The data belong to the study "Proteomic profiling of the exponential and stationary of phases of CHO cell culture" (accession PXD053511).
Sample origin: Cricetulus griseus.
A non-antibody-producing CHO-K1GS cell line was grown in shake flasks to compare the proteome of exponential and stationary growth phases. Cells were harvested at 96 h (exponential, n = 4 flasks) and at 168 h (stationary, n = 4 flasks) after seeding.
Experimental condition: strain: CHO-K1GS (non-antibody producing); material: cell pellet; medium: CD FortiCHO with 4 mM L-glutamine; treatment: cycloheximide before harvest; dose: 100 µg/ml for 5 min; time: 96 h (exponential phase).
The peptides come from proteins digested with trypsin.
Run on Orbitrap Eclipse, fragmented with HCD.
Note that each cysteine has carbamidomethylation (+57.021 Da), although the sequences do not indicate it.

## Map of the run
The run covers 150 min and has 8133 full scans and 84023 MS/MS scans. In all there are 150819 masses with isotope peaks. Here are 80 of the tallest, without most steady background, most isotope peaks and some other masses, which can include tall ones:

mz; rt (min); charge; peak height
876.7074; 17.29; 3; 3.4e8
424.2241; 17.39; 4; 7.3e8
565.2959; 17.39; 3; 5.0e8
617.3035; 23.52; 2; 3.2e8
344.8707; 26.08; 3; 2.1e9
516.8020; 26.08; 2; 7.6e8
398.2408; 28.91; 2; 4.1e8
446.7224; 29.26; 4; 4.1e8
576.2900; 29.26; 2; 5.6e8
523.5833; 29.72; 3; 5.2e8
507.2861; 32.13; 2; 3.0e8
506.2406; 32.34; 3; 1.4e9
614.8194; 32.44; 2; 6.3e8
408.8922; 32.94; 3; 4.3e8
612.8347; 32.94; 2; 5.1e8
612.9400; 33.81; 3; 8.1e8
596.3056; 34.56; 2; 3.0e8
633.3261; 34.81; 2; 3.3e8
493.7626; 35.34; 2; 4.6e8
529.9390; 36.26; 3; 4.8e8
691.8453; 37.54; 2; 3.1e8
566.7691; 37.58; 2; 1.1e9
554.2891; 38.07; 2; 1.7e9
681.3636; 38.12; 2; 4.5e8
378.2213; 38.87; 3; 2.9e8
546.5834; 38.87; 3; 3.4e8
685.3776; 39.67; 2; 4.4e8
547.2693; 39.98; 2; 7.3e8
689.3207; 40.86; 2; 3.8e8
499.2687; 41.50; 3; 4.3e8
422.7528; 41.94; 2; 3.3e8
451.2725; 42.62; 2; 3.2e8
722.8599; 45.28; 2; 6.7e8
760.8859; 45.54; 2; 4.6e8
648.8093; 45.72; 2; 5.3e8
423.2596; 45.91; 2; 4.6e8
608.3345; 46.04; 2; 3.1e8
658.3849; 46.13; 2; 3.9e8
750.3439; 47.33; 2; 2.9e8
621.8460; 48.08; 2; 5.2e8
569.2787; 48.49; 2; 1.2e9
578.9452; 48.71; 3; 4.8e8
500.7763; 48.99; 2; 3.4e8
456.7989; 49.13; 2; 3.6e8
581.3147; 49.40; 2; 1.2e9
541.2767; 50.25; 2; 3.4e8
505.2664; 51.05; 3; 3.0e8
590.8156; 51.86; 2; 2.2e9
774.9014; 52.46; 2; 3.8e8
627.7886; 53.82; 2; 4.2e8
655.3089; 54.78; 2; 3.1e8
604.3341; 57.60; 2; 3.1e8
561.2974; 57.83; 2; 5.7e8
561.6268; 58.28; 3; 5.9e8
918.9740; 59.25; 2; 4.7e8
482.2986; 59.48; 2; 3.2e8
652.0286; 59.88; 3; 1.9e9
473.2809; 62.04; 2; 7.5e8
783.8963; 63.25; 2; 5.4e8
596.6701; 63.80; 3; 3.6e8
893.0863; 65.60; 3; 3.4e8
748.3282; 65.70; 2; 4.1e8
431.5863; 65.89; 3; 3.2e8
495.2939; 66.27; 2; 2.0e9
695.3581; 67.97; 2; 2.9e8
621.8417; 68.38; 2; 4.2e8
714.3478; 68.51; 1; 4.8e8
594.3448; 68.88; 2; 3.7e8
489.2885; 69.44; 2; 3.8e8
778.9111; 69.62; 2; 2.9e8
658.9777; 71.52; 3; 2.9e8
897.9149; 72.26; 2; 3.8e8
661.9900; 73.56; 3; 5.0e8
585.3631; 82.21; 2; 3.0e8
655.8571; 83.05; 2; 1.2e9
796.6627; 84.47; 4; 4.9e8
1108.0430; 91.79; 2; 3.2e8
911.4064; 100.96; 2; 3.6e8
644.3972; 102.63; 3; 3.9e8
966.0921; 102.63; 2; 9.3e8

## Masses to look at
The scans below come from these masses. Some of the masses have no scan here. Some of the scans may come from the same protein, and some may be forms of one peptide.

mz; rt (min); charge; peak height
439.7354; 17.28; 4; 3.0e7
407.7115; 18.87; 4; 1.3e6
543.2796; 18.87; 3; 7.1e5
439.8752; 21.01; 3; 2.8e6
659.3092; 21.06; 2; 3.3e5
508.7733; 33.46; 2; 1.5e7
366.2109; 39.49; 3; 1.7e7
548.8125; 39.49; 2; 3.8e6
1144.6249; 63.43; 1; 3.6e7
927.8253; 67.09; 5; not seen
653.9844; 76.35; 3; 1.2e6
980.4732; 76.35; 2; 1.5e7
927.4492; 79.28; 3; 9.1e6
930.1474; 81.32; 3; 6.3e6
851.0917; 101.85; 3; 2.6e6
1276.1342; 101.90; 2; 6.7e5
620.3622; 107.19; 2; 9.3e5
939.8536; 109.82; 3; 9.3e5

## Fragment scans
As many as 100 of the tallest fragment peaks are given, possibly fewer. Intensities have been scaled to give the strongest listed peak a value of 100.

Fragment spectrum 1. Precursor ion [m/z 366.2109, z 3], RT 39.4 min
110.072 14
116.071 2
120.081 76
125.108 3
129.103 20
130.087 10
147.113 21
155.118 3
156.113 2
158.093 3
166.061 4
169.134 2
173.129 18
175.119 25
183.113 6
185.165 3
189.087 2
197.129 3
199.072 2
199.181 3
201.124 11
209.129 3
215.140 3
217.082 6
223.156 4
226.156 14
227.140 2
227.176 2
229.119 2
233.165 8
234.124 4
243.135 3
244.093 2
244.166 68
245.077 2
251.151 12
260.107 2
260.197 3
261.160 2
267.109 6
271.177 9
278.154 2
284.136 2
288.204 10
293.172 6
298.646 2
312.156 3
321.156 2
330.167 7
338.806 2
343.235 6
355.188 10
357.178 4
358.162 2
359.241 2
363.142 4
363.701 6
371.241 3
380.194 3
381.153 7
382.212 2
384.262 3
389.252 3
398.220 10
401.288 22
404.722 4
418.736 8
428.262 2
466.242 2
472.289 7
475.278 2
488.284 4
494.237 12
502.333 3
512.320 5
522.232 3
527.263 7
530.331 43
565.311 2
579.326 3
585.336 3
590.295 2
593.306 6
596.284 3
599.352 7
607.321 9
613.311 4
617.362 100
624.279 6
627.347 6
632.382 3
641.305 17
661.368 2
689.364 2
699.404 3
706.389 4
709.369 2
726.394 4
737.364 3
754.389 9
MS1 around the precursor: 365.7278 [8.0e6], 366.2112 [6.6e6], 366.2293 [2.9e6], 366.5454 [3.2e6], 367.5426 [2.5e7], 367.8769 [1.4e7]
Peak identities: 110.072 immonium H; 120.081 immonium F; 129.103 y1-H2O; 130.087 y1-NH3; 147.113 y1; 226.156 y2-H2O; 227.140 y2-NH3; 233.165 a2; 244.166 y2; 261.160 b2; 321.156 b5²⁺; 343.235 y3; 357.178 internal ENL; 363.142 internal HEN-H2O; 380.194 internal LHE; 381.153 internal HEN; 398.220 b3; 418.736 y7²⁺; 475.278 y8²⁺; 494.237 internal LHEN; 527.263 b4; 613.311 a5; 624.279 b5-NH3; 641.305 b5; 699.404 y6; 726.394 a6; 737.364 b6-NH3; 754.389 b6
Sequence: FLHENLVPK
Confidence: secure

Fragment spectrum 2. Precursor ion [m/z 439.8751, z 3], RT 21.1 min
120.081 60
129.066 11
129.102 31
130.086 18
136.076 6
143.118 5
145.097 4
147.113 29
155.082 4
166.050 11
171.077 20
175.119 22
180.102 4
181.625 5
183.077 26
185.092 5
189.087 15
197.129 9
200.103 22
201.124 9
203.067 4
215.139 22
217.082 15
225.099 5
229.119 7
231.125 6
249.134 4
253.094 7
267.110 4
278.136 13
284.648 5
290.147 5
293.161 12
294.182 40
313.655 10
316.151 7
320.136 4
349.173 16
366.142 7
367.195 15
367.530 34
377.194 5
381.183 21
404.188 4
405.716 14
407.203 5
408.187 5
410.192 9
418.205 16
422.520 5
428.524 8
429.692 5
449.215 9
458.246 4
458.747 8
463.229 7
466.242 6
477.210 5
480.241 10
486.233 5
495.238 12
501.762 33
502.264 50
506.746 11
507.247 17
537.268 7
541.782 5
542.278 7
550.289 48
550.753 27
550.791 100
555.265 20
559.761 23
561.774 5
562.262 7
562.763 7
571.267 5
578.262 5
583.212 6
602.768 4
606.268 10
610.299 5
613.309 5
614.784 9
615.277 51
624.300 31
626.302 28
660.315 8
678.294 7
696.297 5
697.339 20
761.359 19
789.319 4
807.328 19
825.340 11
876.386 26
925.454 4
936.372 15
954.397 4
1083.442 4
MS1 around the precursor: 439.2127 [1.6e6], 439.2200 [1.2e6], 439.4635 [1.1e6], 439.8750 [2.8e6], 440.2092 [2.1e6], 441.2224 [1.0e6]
Peak identities: 120.081 immonium F; 129.102 y1-H2O; 130.086 y1-NH3; 147.113 y1; 183.077 b2-NH3; 200.103 b2; 294.182 y2; 381.183 y6²⁺; 429.692 y7-H2O²⁺; 486.233 y8-H2O²⁺; 495.238 y8²⁺; 537.268 y4; 550.753 y9-H2O²⁺; 559.761 y9²⁺; 614.784 y10-H2O²⁺; 615.277 y10-NH3²⁺; 624.300 y5; 761.359 y6; 876.386 y7
Sequence: AQEIDHSNEFK
Confidence: secure
Likely co-fragmented peptide: KHEAFESDLAAHQDR, 4+, precursor 439.21. Ions: 175.119 y1; 290.147 y2; 418.205 y3; 466.242 b4; 555.265 y4; 613.309 b5; 626.302 y5; 697.339 y6; 925.454 y8

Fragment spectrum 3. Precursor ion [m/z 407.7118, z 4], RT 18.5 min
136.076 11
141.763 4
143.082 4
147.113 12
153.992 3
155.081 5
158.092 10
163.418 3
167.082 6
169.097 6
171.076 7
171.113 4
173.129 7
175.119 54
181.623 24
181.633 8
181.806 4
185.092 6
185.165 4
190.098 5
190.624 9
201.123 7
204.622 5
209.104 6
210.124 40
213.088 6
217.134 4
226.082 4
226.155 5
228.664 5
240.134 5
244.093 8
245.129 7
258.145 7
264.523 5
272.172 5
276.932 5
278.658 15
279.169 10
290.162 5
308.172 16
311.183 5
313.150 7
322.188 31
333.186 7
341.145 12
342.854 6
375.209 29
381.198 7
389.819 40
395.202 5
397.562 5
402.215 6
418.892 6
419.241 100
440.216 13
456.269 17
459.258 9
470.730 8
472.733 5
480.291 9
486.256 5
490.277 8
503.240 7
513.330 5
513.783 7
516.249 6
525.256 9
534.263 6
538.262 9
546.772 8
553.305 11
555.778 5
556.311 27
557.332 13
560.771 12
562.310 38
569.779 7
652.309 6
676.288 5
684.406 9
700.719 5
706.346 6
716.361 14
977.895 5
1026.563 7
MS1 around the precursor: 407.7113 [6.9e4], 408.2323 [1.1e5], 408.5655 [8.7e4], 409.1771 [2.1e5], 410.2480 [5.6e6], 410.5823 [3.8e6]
Peak identities: 158.092 y1-NH3; 171.113 b2; 175.119 y1; 210.124 y3²⁺; 240.134 internal AAP; 290.162 b3-H2O; 308.172 b3; 322.188 y2; 395.202 b4; 402.215 y3-NH3; 419.241 y3; 440.216 b9²⁺; 490.277 y4; 525.256 b11-H2O²⁺; 534.263 b11²⁺; 560.771 b12-H2O²⁺; 569.779 b12²⁺
Sequence: VAHSDKPGSTSAAPFR
Confidence: secure

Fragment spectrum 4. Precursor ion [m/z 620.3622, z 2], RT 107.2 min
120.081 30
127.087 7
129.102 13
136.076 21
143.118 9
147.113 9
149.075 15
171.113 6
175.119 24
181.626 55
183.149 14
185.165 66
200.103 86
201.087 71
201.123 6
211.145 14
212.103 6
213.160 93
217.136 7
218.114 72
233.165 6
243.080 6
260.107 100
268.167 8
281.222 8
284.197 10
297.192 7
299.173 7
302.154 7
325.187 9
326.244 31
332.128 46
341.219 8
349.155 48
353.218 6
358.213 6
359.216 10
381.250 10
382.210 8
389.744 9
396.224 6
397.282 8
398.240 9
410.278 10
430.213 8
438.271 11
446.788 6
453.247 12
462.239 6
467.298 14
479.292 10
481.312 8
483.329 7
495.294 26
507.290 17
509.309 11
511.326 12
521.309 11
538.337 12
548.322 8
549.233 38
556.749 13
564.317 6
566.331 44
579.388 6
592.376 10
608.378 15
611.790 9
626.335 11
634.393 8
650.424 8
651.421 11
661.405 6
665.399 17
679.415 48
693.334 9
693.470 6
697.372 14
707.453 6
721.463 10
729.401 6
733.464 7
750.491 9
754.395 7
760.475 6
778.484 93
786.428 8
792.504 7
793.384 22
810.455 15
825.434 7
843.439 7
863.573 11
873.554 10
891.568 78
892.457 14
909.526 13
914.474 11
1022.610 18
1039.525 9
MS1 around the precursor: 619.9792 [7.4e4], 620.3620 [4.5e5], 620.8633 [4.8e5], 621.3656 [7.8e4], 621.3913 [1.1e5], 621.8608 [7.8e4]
Peak identities: 185.165 a2; 200.103 y2-H2O; 201.087 y2-NH3; 212.103 internal GGP; 213.160 b2; 218.114 y2; 268.167 internal GPL; 284.197 internal VLA; 299.173 internal LAGG; 302.154 internal GIM; 325.187 internal GGPL; 326.244 b3; 332.128 y3-NH3; 341.219 internal VLAG; 349.155 y3; 381.250 internal PLGI; 397.282 b4; 430.213 internal GIMQ; 462.239 y4; 483.329 a6; 511.326 b6; 608.378 b7; 693.470 a8; 721.463 b8; 729.401 y7; 750.491 a9; 760.475 b9-H2O; 778.484 b9; 843.439 y9; 863.573 a10; 873.554 b10-H2O; 891.568 b10; 914.474 y10; 1022.610 b11
Sequence: LVLAGGPLGIMQA
Confidence: secure

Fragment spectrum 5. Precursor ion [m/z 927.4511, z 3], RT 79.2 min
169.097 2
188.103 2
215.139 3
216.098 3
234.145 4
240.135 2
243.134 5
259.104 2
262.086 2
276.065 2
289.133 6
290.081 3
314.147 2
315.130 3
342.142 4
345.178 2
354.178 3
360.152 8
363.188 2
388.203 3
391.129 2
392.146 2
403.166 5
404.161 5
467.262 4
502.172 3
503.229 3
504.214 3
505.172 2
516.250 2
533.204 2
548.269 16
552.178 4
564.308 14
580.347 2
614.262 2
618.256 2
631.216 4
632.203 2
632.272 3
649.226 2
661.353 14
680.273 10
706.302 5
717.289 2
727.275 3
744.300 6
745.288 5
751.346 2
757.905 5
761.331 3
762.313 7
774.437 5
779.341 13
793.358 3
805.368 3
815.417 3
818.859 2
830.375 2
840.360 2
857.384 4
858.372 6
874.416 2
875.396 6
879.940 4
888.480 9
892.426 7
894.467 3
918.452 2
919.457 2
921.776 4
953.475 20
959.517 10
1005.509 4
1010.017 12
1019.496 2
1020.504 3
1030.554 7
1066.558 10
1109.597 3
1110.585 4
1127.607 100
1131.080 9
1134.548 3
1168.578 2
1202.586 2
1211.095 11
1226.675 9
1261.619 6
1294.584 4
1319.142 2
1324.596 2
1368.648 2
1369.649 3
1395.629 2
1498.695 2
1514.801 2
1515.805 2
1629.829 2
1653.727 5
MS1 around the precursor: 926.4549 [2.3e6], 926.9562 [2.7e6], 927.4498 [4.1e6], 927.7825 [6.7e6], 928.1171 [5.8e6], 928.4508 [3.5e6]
Peak identities: 169.097 internal PA; 188.103 internal NT-CO; 216.098 internal NT; 234.145 y2; 240.135 internal PAA; 259.104 b3; 262.086 internal TC; 276.065 internal DC; 289.133 internal CK; 290.081 internal CE; 315.130 internal GQE; 342.142 b4-H2O; 345.178 y3-H2O; 354.178 internal PAAN; 360.152 b4; 363.188 y3; 388.203 internal CKV; 391.129 internal TCE; 392.146 internal FED; 403.166 internal CEL; 404.161 internal DCK; 467.262 internal PAANI; 502.172 b5-H2O; 503.229 internal DCKV; 504.214 internal TCEL; 505.172 internal NTCE; 516.250 internal CELI; 533.204 internal EDCK; 548.269 y5; 552.178 internal FEDC; 564.308 y11²⁺; 580.347 internal PAANIL; 631.216 b6-H2O; 632.203 b6-NH3; 649.226 b6; 661.353 y6; 744.300 b7-H2O; 745.288 b7-NH3; 757.905 y14²⁺; 762.313 b7; 774.437 y7; 815.417 y15²⁺; 818.859 b14-NH3²⁺; 857.384 b8-H2O; 858.372 b8-NH3; 875.396 b8; 879.940 y16²⁺; 888.480 y8; 921.776 precursor-NH3³⁺; 953.475 y17²⁺; 959.517 y9; 1010.017 y18²⁺; 1030.554 y10; 1066.558 y19²⁺; 1109.597 y11-H2O; 1110.585 y11-NH3; 1127.607 y11; 1131.080 y20²⁺; 1202.586 y21-NH3²⁺; 1211.095 y21²⁺; 1226.675 y12; 1261.619 y22²⁺; 1514.801 y14; 1515.805 y14 isotope; 1629.829 y15; 1653.727 b14
Sequence: GSNTCELIFEDCKVPAANILGQESK
Confidence: secure
Likely co-fragmented peptide: ELLESNFTLVGDDGTNK, 2+, precursor 926.45. Ions: 243.134 b2; 706.302 y7; 805.368 y8; 918.452 y9; 1019.496 y10

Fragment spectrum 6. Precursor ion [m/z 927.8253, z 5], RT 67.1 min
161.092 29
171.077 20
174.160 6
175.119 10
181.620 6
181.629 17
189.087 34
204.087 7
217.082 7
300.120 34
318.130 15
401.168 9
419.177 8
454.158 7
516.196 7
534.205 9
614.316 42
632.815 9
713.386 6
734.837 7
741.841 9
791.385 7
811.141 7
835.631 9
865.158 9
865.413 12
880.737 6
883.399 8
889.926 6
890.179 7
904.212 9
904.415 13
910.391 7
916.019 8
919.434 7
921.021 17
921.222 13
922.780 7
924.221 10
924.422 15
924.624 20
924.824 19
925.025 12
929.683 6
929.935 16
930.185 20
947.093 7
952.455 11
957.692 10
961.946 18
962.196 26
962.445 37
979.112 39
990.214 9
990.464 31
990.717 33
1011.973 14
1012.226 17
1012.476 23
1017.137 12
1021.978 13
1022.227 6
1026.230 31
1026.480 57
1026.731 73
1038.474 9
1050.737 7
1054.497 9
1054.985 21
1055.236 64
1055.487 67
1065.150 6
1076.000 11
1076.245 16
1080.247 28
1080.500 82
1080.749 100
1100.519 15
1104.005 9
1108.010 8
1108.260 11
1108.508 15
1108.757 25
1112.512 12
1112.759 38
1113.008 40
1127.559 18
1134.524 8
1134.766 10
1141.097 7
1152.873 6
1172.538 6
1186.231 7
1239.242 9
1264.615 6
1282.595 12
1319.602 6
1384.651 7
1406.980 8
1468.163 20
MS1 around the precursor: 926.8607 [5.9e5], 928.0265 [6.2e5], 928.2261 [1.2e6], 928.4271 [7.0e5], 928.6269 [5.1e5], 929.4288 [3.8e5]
Peak identities: no ion series assigned
Sequence: unidentified

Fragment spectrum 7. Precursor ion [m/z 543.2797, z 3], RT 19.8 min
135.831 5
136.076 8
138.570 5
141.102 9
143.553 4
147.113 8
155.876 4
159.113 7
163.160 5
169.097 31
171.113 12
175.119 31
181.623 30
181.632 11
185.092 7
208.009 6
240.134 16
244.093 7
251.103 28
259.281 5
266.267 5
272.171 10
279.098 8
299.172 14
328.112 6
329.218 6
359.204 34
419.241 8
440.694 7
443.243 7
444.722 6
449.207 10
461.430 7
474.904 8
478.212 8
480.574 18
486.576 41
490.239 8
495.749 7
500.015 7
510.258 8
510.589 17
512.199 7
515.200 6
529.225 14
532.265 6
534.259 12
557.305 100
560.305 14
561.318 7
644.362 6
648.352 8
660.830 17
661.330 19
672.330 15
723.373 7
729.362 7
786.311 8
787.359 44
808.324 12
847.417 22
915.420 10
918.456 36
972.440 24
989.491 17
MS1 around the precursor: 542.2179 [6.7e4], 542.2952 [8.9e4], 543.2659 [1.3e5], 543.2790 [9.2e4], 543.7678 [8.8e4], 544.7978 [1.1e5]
The same neutral mass as scan 3, at another charge. Shared peaks include scan 3's b2, b11²⁺, y1 and y3.
Peak identities: 171.113 b2; 175.119 y1; 419.241 y3; 486.576 y14³⁺; 495.749 y10²⁺; 510.258 y15³⁺; 534.259 b11²⁺; 561.318 y5; 648.352 y6; 660.830 y13²⁺; 661.330 y13²⁺ isotope; 729.362 y14²⁺
Sequence: VAHSDKPGSTSAAPFR
Confidence: probable
Likely co-fragmented peptide: LGQDDPTPSR, 2+, precursor 543.27. Ions: 299.172 b3; 359.204 y3; 529.225 b5; 557.305 y5; 672.330 y6; 787.359 y7; 915.420 y8; 972.440 y9

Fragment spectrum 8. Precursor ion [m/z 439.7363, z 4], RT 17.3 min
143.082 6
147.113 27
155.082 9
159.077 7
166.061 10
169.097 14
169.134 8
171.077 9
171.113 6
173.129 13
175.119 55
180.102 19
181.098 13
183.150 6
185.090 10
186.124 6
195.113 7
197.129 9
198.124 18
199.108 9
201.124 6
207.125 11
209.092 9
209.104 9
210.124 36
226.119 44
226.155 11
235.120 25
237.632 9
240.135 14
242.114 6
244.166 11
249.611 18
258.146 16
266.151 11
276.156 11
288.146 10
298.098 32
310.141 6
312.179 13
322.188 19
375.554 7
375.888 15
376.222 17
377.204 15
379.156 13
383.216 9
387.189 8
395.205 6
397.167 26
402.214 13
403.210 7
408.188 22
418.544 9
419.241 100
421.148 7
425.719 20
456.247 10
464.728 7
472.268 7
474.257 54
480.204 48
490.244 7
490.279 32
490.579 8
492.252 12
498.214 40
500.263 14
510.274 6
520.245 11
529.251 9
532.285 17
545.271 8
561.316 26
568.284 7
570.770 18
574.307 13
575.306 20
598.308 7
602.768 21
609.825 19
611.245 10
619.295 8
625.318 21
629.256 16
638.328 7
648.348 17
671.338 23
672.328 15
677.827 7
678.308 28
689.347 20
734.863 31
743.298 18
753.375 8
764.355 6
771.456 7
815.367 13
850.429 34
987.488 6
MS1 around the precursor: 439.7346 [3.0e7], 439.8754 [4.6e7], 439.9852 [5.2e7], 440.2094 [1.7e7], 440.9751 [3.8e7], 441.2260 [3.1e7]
Relative to scan 3, this peptide measures about 128.10 Da heavier. Recurring here: scan 3's y1, y2, y3, y3²⁺ and y4. Shifted by that mass, divided by the ion's charge: that scan's b11²⁺ to 598.308 (b12²⁺ here).
Peak identities: 175.119 y1; 210.124 y3²⁺; 240.135 internal AAP; 242.114 internal PGS; 322.188 y2; 395.205 internal VAHS; 402.214 y3-NH3; 419.241 y3; 472.268 y4-H2O; 490.279 y4; 561.316 y5; 598.308 b12²⁺; 625.318 b13-NH3²⁺; 638.328 b6; 648.348 y6
Sequence: KVAHSDKPGSTSAAPFR
Confidence: probable

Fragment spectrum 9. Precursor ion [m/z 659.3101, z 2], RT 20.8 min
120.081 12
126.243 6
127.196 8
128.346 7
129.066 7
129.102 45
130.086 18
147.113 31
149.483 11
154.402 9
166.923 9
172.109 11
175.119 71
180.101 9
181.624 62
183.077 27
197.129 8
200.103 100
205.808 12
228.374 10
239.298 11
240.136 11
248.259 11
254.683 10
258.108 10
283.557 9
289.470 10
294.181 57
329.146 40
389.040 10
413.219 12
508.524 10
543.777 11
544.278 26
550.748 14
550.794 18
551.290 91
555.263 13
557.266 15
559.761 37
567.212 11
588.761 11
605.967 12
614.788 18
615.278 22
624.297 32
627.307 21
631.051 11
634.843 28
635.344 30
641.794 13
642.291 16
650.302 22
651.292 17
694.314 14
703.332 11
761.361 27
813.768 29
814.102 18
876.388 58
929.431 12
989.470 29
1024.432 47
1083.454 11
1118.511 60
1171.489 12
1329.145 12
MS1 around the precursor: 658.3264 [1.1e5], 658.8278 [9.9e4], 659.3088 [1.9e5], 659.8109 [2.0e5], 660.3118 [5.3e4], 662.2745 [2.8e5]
Same neutral mass as scan 2, in a different charge state and at about the same time. The peaks in common include scan 2's b2, y1, y2, y5, y6, y7 and y9²⁺.
Peak identities: 120.081 immonium F; 129.102 y1-H2O; 130.086 y1-NH3; 147.113 y1; 172.109 a2; 183.077 b2-NH3; 200.103 b2; 258.108 internal QE; 294.181 y2; 329.146 b3; 550.748 y9-H2O²⁺; 559.761 y9²⁺; 614.788 y10-H2O²⁺; 615.278 y10-NH3²⁺; 624.297 y5; 650.302 precursor-H2O²⁺; 694.314 b6; 761.361 y6; 876.388 y7; 989.470 y8; 1024.432 b9; 1118.511 y9
Sequence: AQEIDHSNEFK
Confidence: secure

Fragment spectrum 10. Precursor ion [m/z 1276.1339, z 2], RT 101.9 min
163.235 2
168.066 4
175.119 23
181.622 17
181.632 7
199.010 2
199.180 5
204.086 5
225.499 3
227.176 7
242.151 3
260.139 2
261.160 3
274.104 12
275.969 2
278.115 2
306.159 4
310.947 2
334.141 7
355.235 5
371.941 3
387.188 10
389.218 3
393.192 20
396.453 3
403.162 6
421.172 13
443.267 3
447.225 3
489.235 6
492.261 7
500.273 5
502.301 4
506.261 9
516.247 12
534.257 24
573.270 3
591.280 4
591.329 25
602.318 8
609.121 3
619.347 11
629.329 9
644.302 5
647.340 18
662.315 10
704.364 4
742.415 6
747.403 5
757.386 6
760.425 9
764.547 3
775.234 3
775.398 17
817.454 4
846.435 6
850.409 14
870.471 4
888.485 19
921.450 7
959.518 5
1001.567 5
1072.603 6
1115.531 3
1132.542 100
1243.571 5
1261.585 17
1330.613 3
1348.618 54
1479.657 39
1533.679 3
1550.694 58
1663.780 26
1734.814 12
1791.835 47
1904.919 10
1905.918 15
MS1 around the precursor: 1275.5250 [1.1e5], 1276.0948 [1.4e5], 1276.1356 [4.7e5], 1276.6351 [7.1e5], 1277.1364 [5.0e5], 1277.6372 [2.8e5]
Peak identities: 175.119 y1; 199.180 a2; 227.176 b2; 242.151 internal IGA; 261.160 internal FI; 274.104 internal SGE; 306.159 y2; 334.141 internal GEF; 355.235 internal IGAL; 387.188 internal ISGE; 389.218 internal FIGA; 393.192 y3; 421.172 internal SGEF; 447.225 internal GEFI; 492.261 y4; 500.273 b5; 591.329 y5; 619.347 a6; 629.329 b6-H2O; 647.340 b6; 742.415 b7-H2O; 760.425 b7; 817.454 b8; 850.409 y8; 870.471 b9-H2O; 888.485 b9; 921.450 y9; 1001.567 b10; 1072.603 b11; 1132.542 y11; 1243.571 y12-H2O; 1261.585 y12; 1330.613 y13-H2O; 1348.618 y13; 1479.657 y14; 1533.679 y15-NH3; 1550.694 y15; 1663.780 y16; 1734.814 y17; 1791.835 y18; 1904.919 y19; 1905.918 y19 isotope
Sequence: LISGEFIGALAMSEPNAGSDVVSMR
Confidence: secure

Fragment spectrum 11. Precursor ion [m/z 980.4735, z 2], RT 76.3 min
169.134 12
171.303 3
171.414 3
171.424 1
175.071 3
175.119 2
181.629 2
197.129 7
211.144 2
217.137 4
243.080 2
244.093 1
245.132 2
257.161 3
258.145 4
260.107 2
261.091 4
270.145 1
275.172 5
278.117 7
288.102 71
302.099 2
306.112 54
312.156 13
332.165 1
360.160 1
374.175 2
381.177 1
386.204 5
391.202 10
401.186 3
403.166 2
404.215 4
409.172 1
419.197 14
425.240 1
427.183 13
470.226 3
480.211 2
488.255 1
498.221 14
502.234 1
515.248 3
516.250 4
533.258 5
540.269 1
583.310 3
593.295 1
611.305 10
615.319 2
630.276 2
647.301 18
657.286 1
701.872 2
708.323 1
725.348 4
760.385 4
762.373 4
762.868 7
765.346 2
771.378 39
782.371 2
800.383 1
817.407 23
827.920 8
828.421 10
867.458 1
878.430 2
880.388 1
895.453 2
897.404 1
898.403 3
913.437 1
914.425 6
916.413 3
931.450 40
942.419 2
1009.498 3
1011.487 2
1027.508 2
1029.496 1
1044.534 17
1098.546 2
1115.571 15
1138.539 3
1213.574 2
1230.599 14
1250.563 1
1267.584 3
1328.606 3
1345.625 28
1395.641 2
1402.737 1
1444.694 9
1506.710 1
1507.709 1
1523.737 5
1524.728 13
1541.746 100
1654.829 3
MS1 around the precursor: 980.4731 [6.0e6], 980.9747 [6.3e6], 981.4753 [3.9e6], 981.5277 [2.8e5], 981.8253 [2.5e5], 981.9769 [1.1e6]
Peak identities: 169.134 internal PV-CO; 175.071 b2; 197.129 internal PV; 211.144 internal LP; 217.137 internal ML-CO; 244.093 internal NE; 245.132 internal ML; 257.161 y2-H2O; 258.145 y2-NH3; 275.172 y2; 278.117 a3; 288.102 b3-H2O; 302.099 internal DDA; 306.112 b3; 312.156 internal PVD; 332.165 internal SML; 386.204 y3-H2O; 391.202 a4; 401.186 b4-H2O; 404.215 y3; 419.197 b4; 425.240 internal LPVD; 427.183 internal PVDD; 488.255 a5; 498.221 internal PVDDA; 515.248 y4-H2O; 516.250 b5; 533.258 y4; 611.305 internal PVDDAI; 615.319 b6; 630.276 y5-NH3; 647.301 y5; 760.385 y6; 762.373 y14-H2O²⁺; 762.868 y14-NH3²⁺; 771.378 y14²⁺; 800.383 y7-NH3; 817.407 y7; 827.920 y15²⁺; 828.421 y15²⁺ isotope; 898.403 b9-H2O; 913.437 y8-H2O; 914.425 y8-NH3; 916.413 b9; 931.450 y8; 1011.487 b10-H2O; 1027.508 y9-NH3; 1029.496 b10; 1044.534 y9; 1098.546 y10-NH3; 1115.571 y10; 1213.574 y11-NH3; 1230.599 y11; 1328.606 y12-NH3; 1345.625 y12; 1444.694 y13; 1523.737 y14-H2O; 1524.728 y14-NH3; 1541.746 y14; 1654.829 y15
Sequence: SSMLPVDDAINGLNEEQK
Confidence: secure

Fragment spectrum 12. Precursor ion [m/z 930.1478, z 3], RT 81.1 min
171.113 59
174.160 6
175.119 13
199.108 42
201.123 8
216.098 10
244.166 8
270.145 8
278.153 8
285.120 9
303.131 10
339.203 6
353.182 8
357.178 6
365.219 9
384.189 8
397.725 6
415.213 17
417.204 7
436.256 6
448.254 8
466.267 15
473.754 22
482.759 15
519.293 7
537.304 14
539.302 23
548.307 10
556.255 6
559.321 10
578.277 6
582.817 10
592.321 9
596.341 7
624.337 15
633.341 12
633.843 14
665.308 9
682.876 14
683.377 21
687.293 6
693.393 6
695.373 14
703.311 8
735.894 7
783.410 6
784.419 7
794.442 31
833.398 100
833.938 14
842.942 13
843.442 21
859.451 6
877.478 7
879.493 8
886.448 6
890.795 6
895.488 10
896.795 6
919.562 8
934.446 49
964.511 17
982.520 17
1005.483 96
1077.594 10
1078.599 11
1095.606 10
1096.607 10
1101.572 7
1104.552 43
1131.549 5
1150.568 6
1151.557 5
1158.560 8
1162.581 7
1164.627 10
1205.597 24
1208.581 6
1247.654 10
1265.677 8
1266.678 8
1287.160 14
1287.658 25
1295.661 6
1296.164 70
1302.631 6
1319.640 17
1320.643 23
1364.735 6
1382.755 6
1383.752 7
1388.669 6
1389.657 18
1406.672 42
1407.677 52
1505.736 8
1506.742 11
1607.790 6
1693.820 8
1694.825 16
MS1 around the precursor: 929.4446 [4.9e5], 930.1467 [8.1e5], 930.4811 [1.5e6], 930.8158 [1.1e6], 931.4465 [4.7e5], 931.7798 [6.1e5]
Peak identities: 171.113 a2; 199.108 b2; 201.123 internal VT; 216.098 internal NT; 270.145 internal ATP; 278.153 y2; 285.120 internal SNT-H2O; 303.131 internal SNT; 339.203 internal PGIA; 353.182 b4; 357.178 internal TPAS; 365.219 internal PPGI; 415.213 y3; 417.204 y7²⁺; 436.256 internal PPGIA; 448.254 b5-H2O; 466.267 b5; 519.293 b6-H2O; 537.304 b6; 556.255 internal PASYH; 578.277 y4; 596.341 a7; 624.337 b7; 665.308 y5; 687.293 internal PASYHM; 695.373 b8; 794.442 b9; 833.398 y7; 877.478 b10-H2O; 895.488 b10; 934.446 y8; 964.511 b11-H2O; 982.520 b11; 1005.483 y9; 1077.594 b12-H2O; 1078.599 b12-H2O isotope; 1095.606 b12; 1096.607 b12 isotope; 1104.552 y10; 1164.627 b13-H2O; 1205.597 y11; 1265.677 b14-H2O; 1266.678 b14-H2O isotope; 1287.160 y26-NH3²⁺; 1287.658 y26-NH3²⁺ isotope; 1295.661 y26²⁺; 1319.640 y12; 1320.643 y12 isotope; 1364.735 b15-H2O; 1382.755 b15; 1383.752 b15 isotope; 1388.669 y13-H2O; 1389.657 y13-NH3; 1406.672 y13; 1407.677 y13 isotope; 1505.736 y14; 1506.742 y14 isotope; 1693.820 y16; 1694.825 y16 isotope
Sequence: TPPGIASAVTSISTVSNTVATPASYHMK
Confidence: probable
Close rivals: PTPGIASAVTSISTVSNTVATPASYHMK, outside chance
The peaks leave doubt about the order of one residue pair.

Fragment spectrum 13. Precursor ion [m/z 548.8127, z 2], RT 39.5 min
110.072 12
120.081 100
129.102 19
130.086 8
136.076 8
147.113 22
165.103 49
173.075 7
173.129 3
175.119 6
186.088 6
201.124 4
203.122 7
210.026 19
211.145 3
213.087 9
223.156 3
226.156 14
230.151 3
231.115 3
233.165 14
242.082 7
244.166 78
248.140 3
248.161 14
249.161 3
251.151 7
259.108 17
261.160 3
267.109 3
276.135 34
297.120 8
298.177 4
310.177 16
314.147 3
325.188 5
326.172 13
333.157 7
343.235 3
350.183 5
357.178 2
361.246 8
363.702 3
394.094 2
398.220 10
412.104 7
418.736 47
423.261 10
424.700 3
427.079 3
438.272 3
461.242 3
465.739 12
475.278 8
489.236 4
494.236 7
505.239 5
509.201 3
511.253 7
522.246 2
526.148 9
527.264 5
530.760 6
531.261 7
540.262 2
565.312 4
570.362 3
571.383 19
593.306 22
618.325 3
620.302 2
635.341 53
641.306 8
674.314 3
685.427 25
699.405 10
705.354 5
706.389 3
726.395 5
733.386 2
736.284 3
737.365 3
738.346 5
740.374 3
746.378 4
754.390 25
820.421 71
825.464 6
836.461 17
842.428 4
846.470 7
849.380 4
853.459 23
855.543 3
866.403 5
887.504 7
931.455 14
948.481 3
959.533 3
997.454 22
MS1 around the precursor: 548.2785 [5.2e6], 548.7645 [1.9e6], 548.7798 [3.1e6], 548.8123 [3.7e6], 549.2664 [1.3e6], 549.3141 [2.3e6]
The same neutral mass as scan 1, in a different charge state and at about the same time. Shared peaks include that scan's b5, b6, y1, y2, y3, y6, y7²⁺ and y8²⁺.
Peak identities: 110.072 immonium H; 120.081 immonium F; 129.102 y1-H2O; 130.086 y1-NH3; 147.113 y1; 226.156 y2-H2O; 233.165 a2; 244.166 y2; 261.160 b2; 343.235 y3; 357.178 internal ENL; 398.220 b3; 418.736 y7²⁺; 475.278 y8²⁺; 494.236 internal LHEN; 527.264 b4; 570.362 y5; 641.306 b5; 699.405 y6; 726.395 a6; 737.365 b6-NH3; 754.390 b6; 825.464 a7; 836.461 y7; 853.459 b7
Sequence: FLHENLVPK
Confidence: secure
Likely co-fragmented peptide: FQGQPDIYK, 2+, precursor 548.28. Ions: 276.135 b2; 310.177 y2; 333.157 b3; 423.261 y3; 635.341 y5; 820.421 y7; 948.481 y8

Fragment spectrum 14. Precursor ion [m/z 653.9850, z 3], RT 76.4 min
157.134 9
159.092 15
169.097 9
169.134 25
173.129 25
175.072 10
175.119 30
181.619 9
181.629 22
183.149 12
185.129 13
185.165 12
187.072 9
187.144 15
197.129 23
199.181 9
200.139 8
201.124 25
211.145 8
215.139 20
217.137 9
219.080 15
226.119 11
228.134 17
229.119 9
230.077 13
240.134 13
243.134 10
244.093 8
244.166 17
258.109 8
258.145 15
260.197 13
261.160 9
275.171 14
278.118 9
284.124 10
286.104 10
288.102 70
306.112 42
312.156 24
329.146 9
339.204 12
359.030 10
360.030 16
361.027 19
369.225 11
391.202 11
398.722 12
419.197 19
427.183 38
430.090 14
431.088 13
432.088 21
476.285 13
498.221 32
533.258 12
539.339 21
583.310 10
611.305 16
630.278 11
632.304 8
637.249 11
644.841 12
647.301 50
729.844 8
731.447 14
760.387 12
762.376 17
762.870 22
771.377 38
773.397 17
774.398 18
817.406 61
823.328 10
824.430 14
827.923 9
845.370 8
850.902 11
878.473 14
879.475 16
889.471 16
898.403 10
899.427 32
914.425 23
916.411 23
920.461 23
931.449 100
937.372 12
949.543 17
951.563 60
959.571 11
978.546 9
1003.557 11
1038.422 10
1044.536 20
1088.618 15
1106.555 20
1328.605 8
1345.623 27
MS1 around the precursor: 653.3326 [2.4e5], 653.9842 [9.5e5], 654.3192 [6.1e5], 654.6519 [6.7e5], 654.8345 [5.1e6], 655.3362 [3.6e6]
The same neutral mass as scan 11, in a different charge state and at about the same time. Shared peaks include scan 11's y5, y6, y7, y8, y9, y12, y14²⁺ and y15²⁺.
Peak identities: 175.072 b2; 258.145 y2-NH3; 275.171 y2; 278.118 a3; 288.102 b3-H2O; 306.112 b3; 312.156 internal PVD; 391.202 a4; 419.197 b4; 427.183 internal PVDD; 498.221 internal PVDDA; 533.258 y4; 611.305 internal PVDDAI; 630.278 y5-NH3; 647.301 y5; 760.387 y6; 762.376 y14-H2O²⁺; 762.870 y14-NH3²⁺; 771.377 y14²⁺; 817.406 y7; 827.923 y15²⁺; 845.370 b8; 898.403 b9-H2O; 914.425 y8-NH3; 916.411 b9; 931.449 y8; 1044.536 y9; 1328.605 y12-NH3; 1345.623 y12
Sequence: SSMLPVDDAINGLNEEQK
Confidence: secure

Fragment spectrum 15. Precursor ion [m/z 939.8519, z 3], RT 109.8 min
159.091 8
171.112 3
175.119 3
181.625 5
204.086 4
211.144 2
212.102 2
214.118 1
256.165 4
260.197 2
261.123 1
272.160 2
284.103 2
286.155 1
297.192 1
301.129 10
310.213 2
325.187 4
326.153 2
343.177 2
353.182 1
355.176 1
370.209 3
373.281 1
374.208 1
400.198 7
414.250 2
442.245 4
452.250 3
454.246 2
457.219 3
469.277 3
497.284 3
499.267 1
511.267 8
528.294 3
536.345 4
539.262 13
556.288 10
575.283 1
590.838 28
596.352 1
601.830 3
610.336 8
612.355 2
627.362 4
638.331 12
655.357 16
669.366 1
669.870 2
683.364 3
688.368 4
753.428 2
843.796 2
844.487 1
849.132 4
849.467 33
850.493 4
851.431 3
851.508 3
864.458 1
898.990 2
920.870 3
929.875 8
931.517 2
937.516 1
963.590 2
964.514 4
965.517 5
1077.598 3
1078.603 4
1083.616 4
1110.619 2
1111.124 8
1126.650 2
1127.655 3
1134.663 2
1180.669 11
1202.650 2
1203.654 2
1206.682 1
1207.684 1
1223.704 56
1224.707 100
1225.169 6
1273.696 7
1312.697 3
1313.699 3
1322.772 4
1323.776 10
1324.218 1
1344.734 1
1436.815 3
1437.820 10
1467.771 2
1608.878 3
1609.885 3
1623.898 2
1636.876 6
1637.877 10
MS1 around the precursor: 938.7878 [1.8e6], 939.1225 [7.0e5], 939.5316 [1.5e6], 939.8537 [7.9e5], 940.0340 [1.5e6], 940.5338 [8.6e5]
Peak identities: no ion series assigned
Sequence: unassigned
Seems to contain ions of: VGVWNVPYISNIYLIK, 2+, precursor 939.53. Ions: 256.165 b3; 260.197 y2; 373.281 y3; 442.245 b4; 536.345 y4; 556.288 b5; 655.357 b6; 963.590 y8; 1126.650 y9; 1223.704 y10; 1322.772 y11; 1436.815 y12

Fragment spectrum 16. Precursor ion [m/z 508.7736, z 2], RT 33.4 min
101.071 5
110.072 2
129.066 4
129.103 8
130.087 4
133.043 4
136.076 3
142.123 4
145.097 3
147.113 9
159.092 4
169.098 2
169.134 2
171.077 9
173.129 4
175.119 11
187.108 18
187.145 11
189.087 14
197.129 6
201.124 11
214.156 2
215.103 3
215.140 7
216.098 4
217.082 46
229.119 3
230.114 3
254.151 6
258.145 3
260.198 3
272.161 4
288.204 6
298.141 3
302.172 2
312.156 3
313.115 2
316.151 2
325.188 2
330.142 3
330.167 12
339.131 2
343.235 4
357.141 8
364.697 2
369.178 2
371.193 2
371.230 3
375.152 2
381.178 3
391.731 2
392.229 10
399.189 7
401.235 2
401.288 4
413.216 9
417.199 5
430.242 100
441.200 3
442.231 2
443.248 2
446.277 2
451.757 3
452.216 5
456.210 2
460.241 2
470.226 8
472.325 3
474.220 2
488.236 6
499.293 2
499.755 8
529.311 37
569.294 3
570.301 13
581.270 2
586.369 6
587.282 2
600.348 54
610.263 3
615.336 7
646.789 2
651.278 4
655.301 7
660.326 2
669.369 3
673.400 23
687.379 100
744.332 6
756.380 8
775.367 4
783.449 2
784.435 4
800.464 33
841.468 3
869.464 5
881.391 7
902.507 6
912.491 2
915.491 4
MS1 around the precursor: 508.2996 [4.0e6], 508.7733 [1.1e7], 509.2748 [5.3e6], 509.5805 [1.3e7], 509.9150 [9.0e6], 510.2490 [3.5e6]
Peak identities: 169.098 internal PA; 169.134 internal VP-CO; 173.129 internal LS-CO; 175.119 y1; 189.087 a2; 197.129 internal VP; 201.124 internal LS; 217.082 b2; 229.119 internal DL; 254.151 internal LSA-H2O; 258.145 internal SAV; 272.161 internal LSA; 298.141 internal DLS-H2O; 302.172 a3; 312.156 b3-H2O; 316.151 internal DLS; 330.167 b3; 371.230 internal LSAV; 391.731 y8-H2O²⁺; 399.189 b4-H2O; 413.216 y4-NH3; 417.199 b4; 430.242 y4; 460.241 a5; 470.226 b5-H2O; 488.236 b5; 529.311 y5; 569.294 b6-H2O; 600.348 y6; 669.369 y7-H2O; 687.379 y7; 800.464 y8; 915.491 y9
Sequence: TDLSAVPASR
Confidence: secure
Likely co-fragmented peptide: ITQSNAILR, 2+, precursor 508.30. Ions: 215.140 b2; 288.204 y2; 401.288 y3; 472.325 y4; 586.369 y5; 673.400 y6; 902.507 y8

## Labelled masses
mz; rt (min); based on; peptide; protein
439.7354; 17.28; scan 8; KVAHSDKPGSTSAAPFR; Vapa
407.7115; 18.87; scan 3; VAHSDKPGSTSAAPFR; Vapa
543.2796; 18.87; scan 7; VAHSDKPGSTSAAPFR; Vapa
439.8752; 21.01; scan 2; AQEIDHSNEFK; Ivd
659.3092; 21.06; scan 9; AQEIDHSNEFK; Ivd
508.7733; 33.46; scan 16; TDLSAVPASR; Ivd
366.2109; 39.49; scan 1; FLHENLVPK; Ivd
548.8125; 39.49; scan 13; FLHENLVPK; Ivd
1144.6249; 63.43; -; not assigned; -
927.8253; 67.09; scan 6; not assigned; -
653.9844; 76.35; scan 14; SSMLPVDDAINGLNEEQK; Ivd
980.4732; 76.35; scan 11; SSMLPVDDAINGLNEEQK; Ivd
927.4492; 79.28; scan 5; GSNTCELIFEDCKVPAANILGQESK; Ivd
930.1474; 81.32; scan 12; TPPGIASAVTSISTVSNTVATPASYHMK; Vapa
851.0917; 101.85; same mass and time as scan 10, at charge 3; LISGEFIGALAMSEPNAGSDVVSMR; Ivd
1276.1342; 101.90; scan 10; LISGEFIGALAMSEPNAGSDVVSMR; Ivd
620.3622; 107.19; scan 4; LVLAGGPLGIMQA; Ivd
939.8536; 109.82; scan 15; not assigned; -

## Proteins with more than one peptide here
- Scans 1, 2, 4, 5, 9, 10, 11, 13, 14 and 16: 7 peptides of Isovaleryl-CoA dehydrogenase, mitochondrial (Ivd, A0A9J7G720). These scans cover residues 29-46, 55-74, 152-176, 240-249, 276-300 and 314-326 of its 452 residues.
- Scans 3, 7, 8 and 12: 3 peptides of Vesicle-associated membrane protein-associated protein A (Vapa, A0A9J7FD42). These scans cover residues 142-169 and 246-262 of its 290 residues.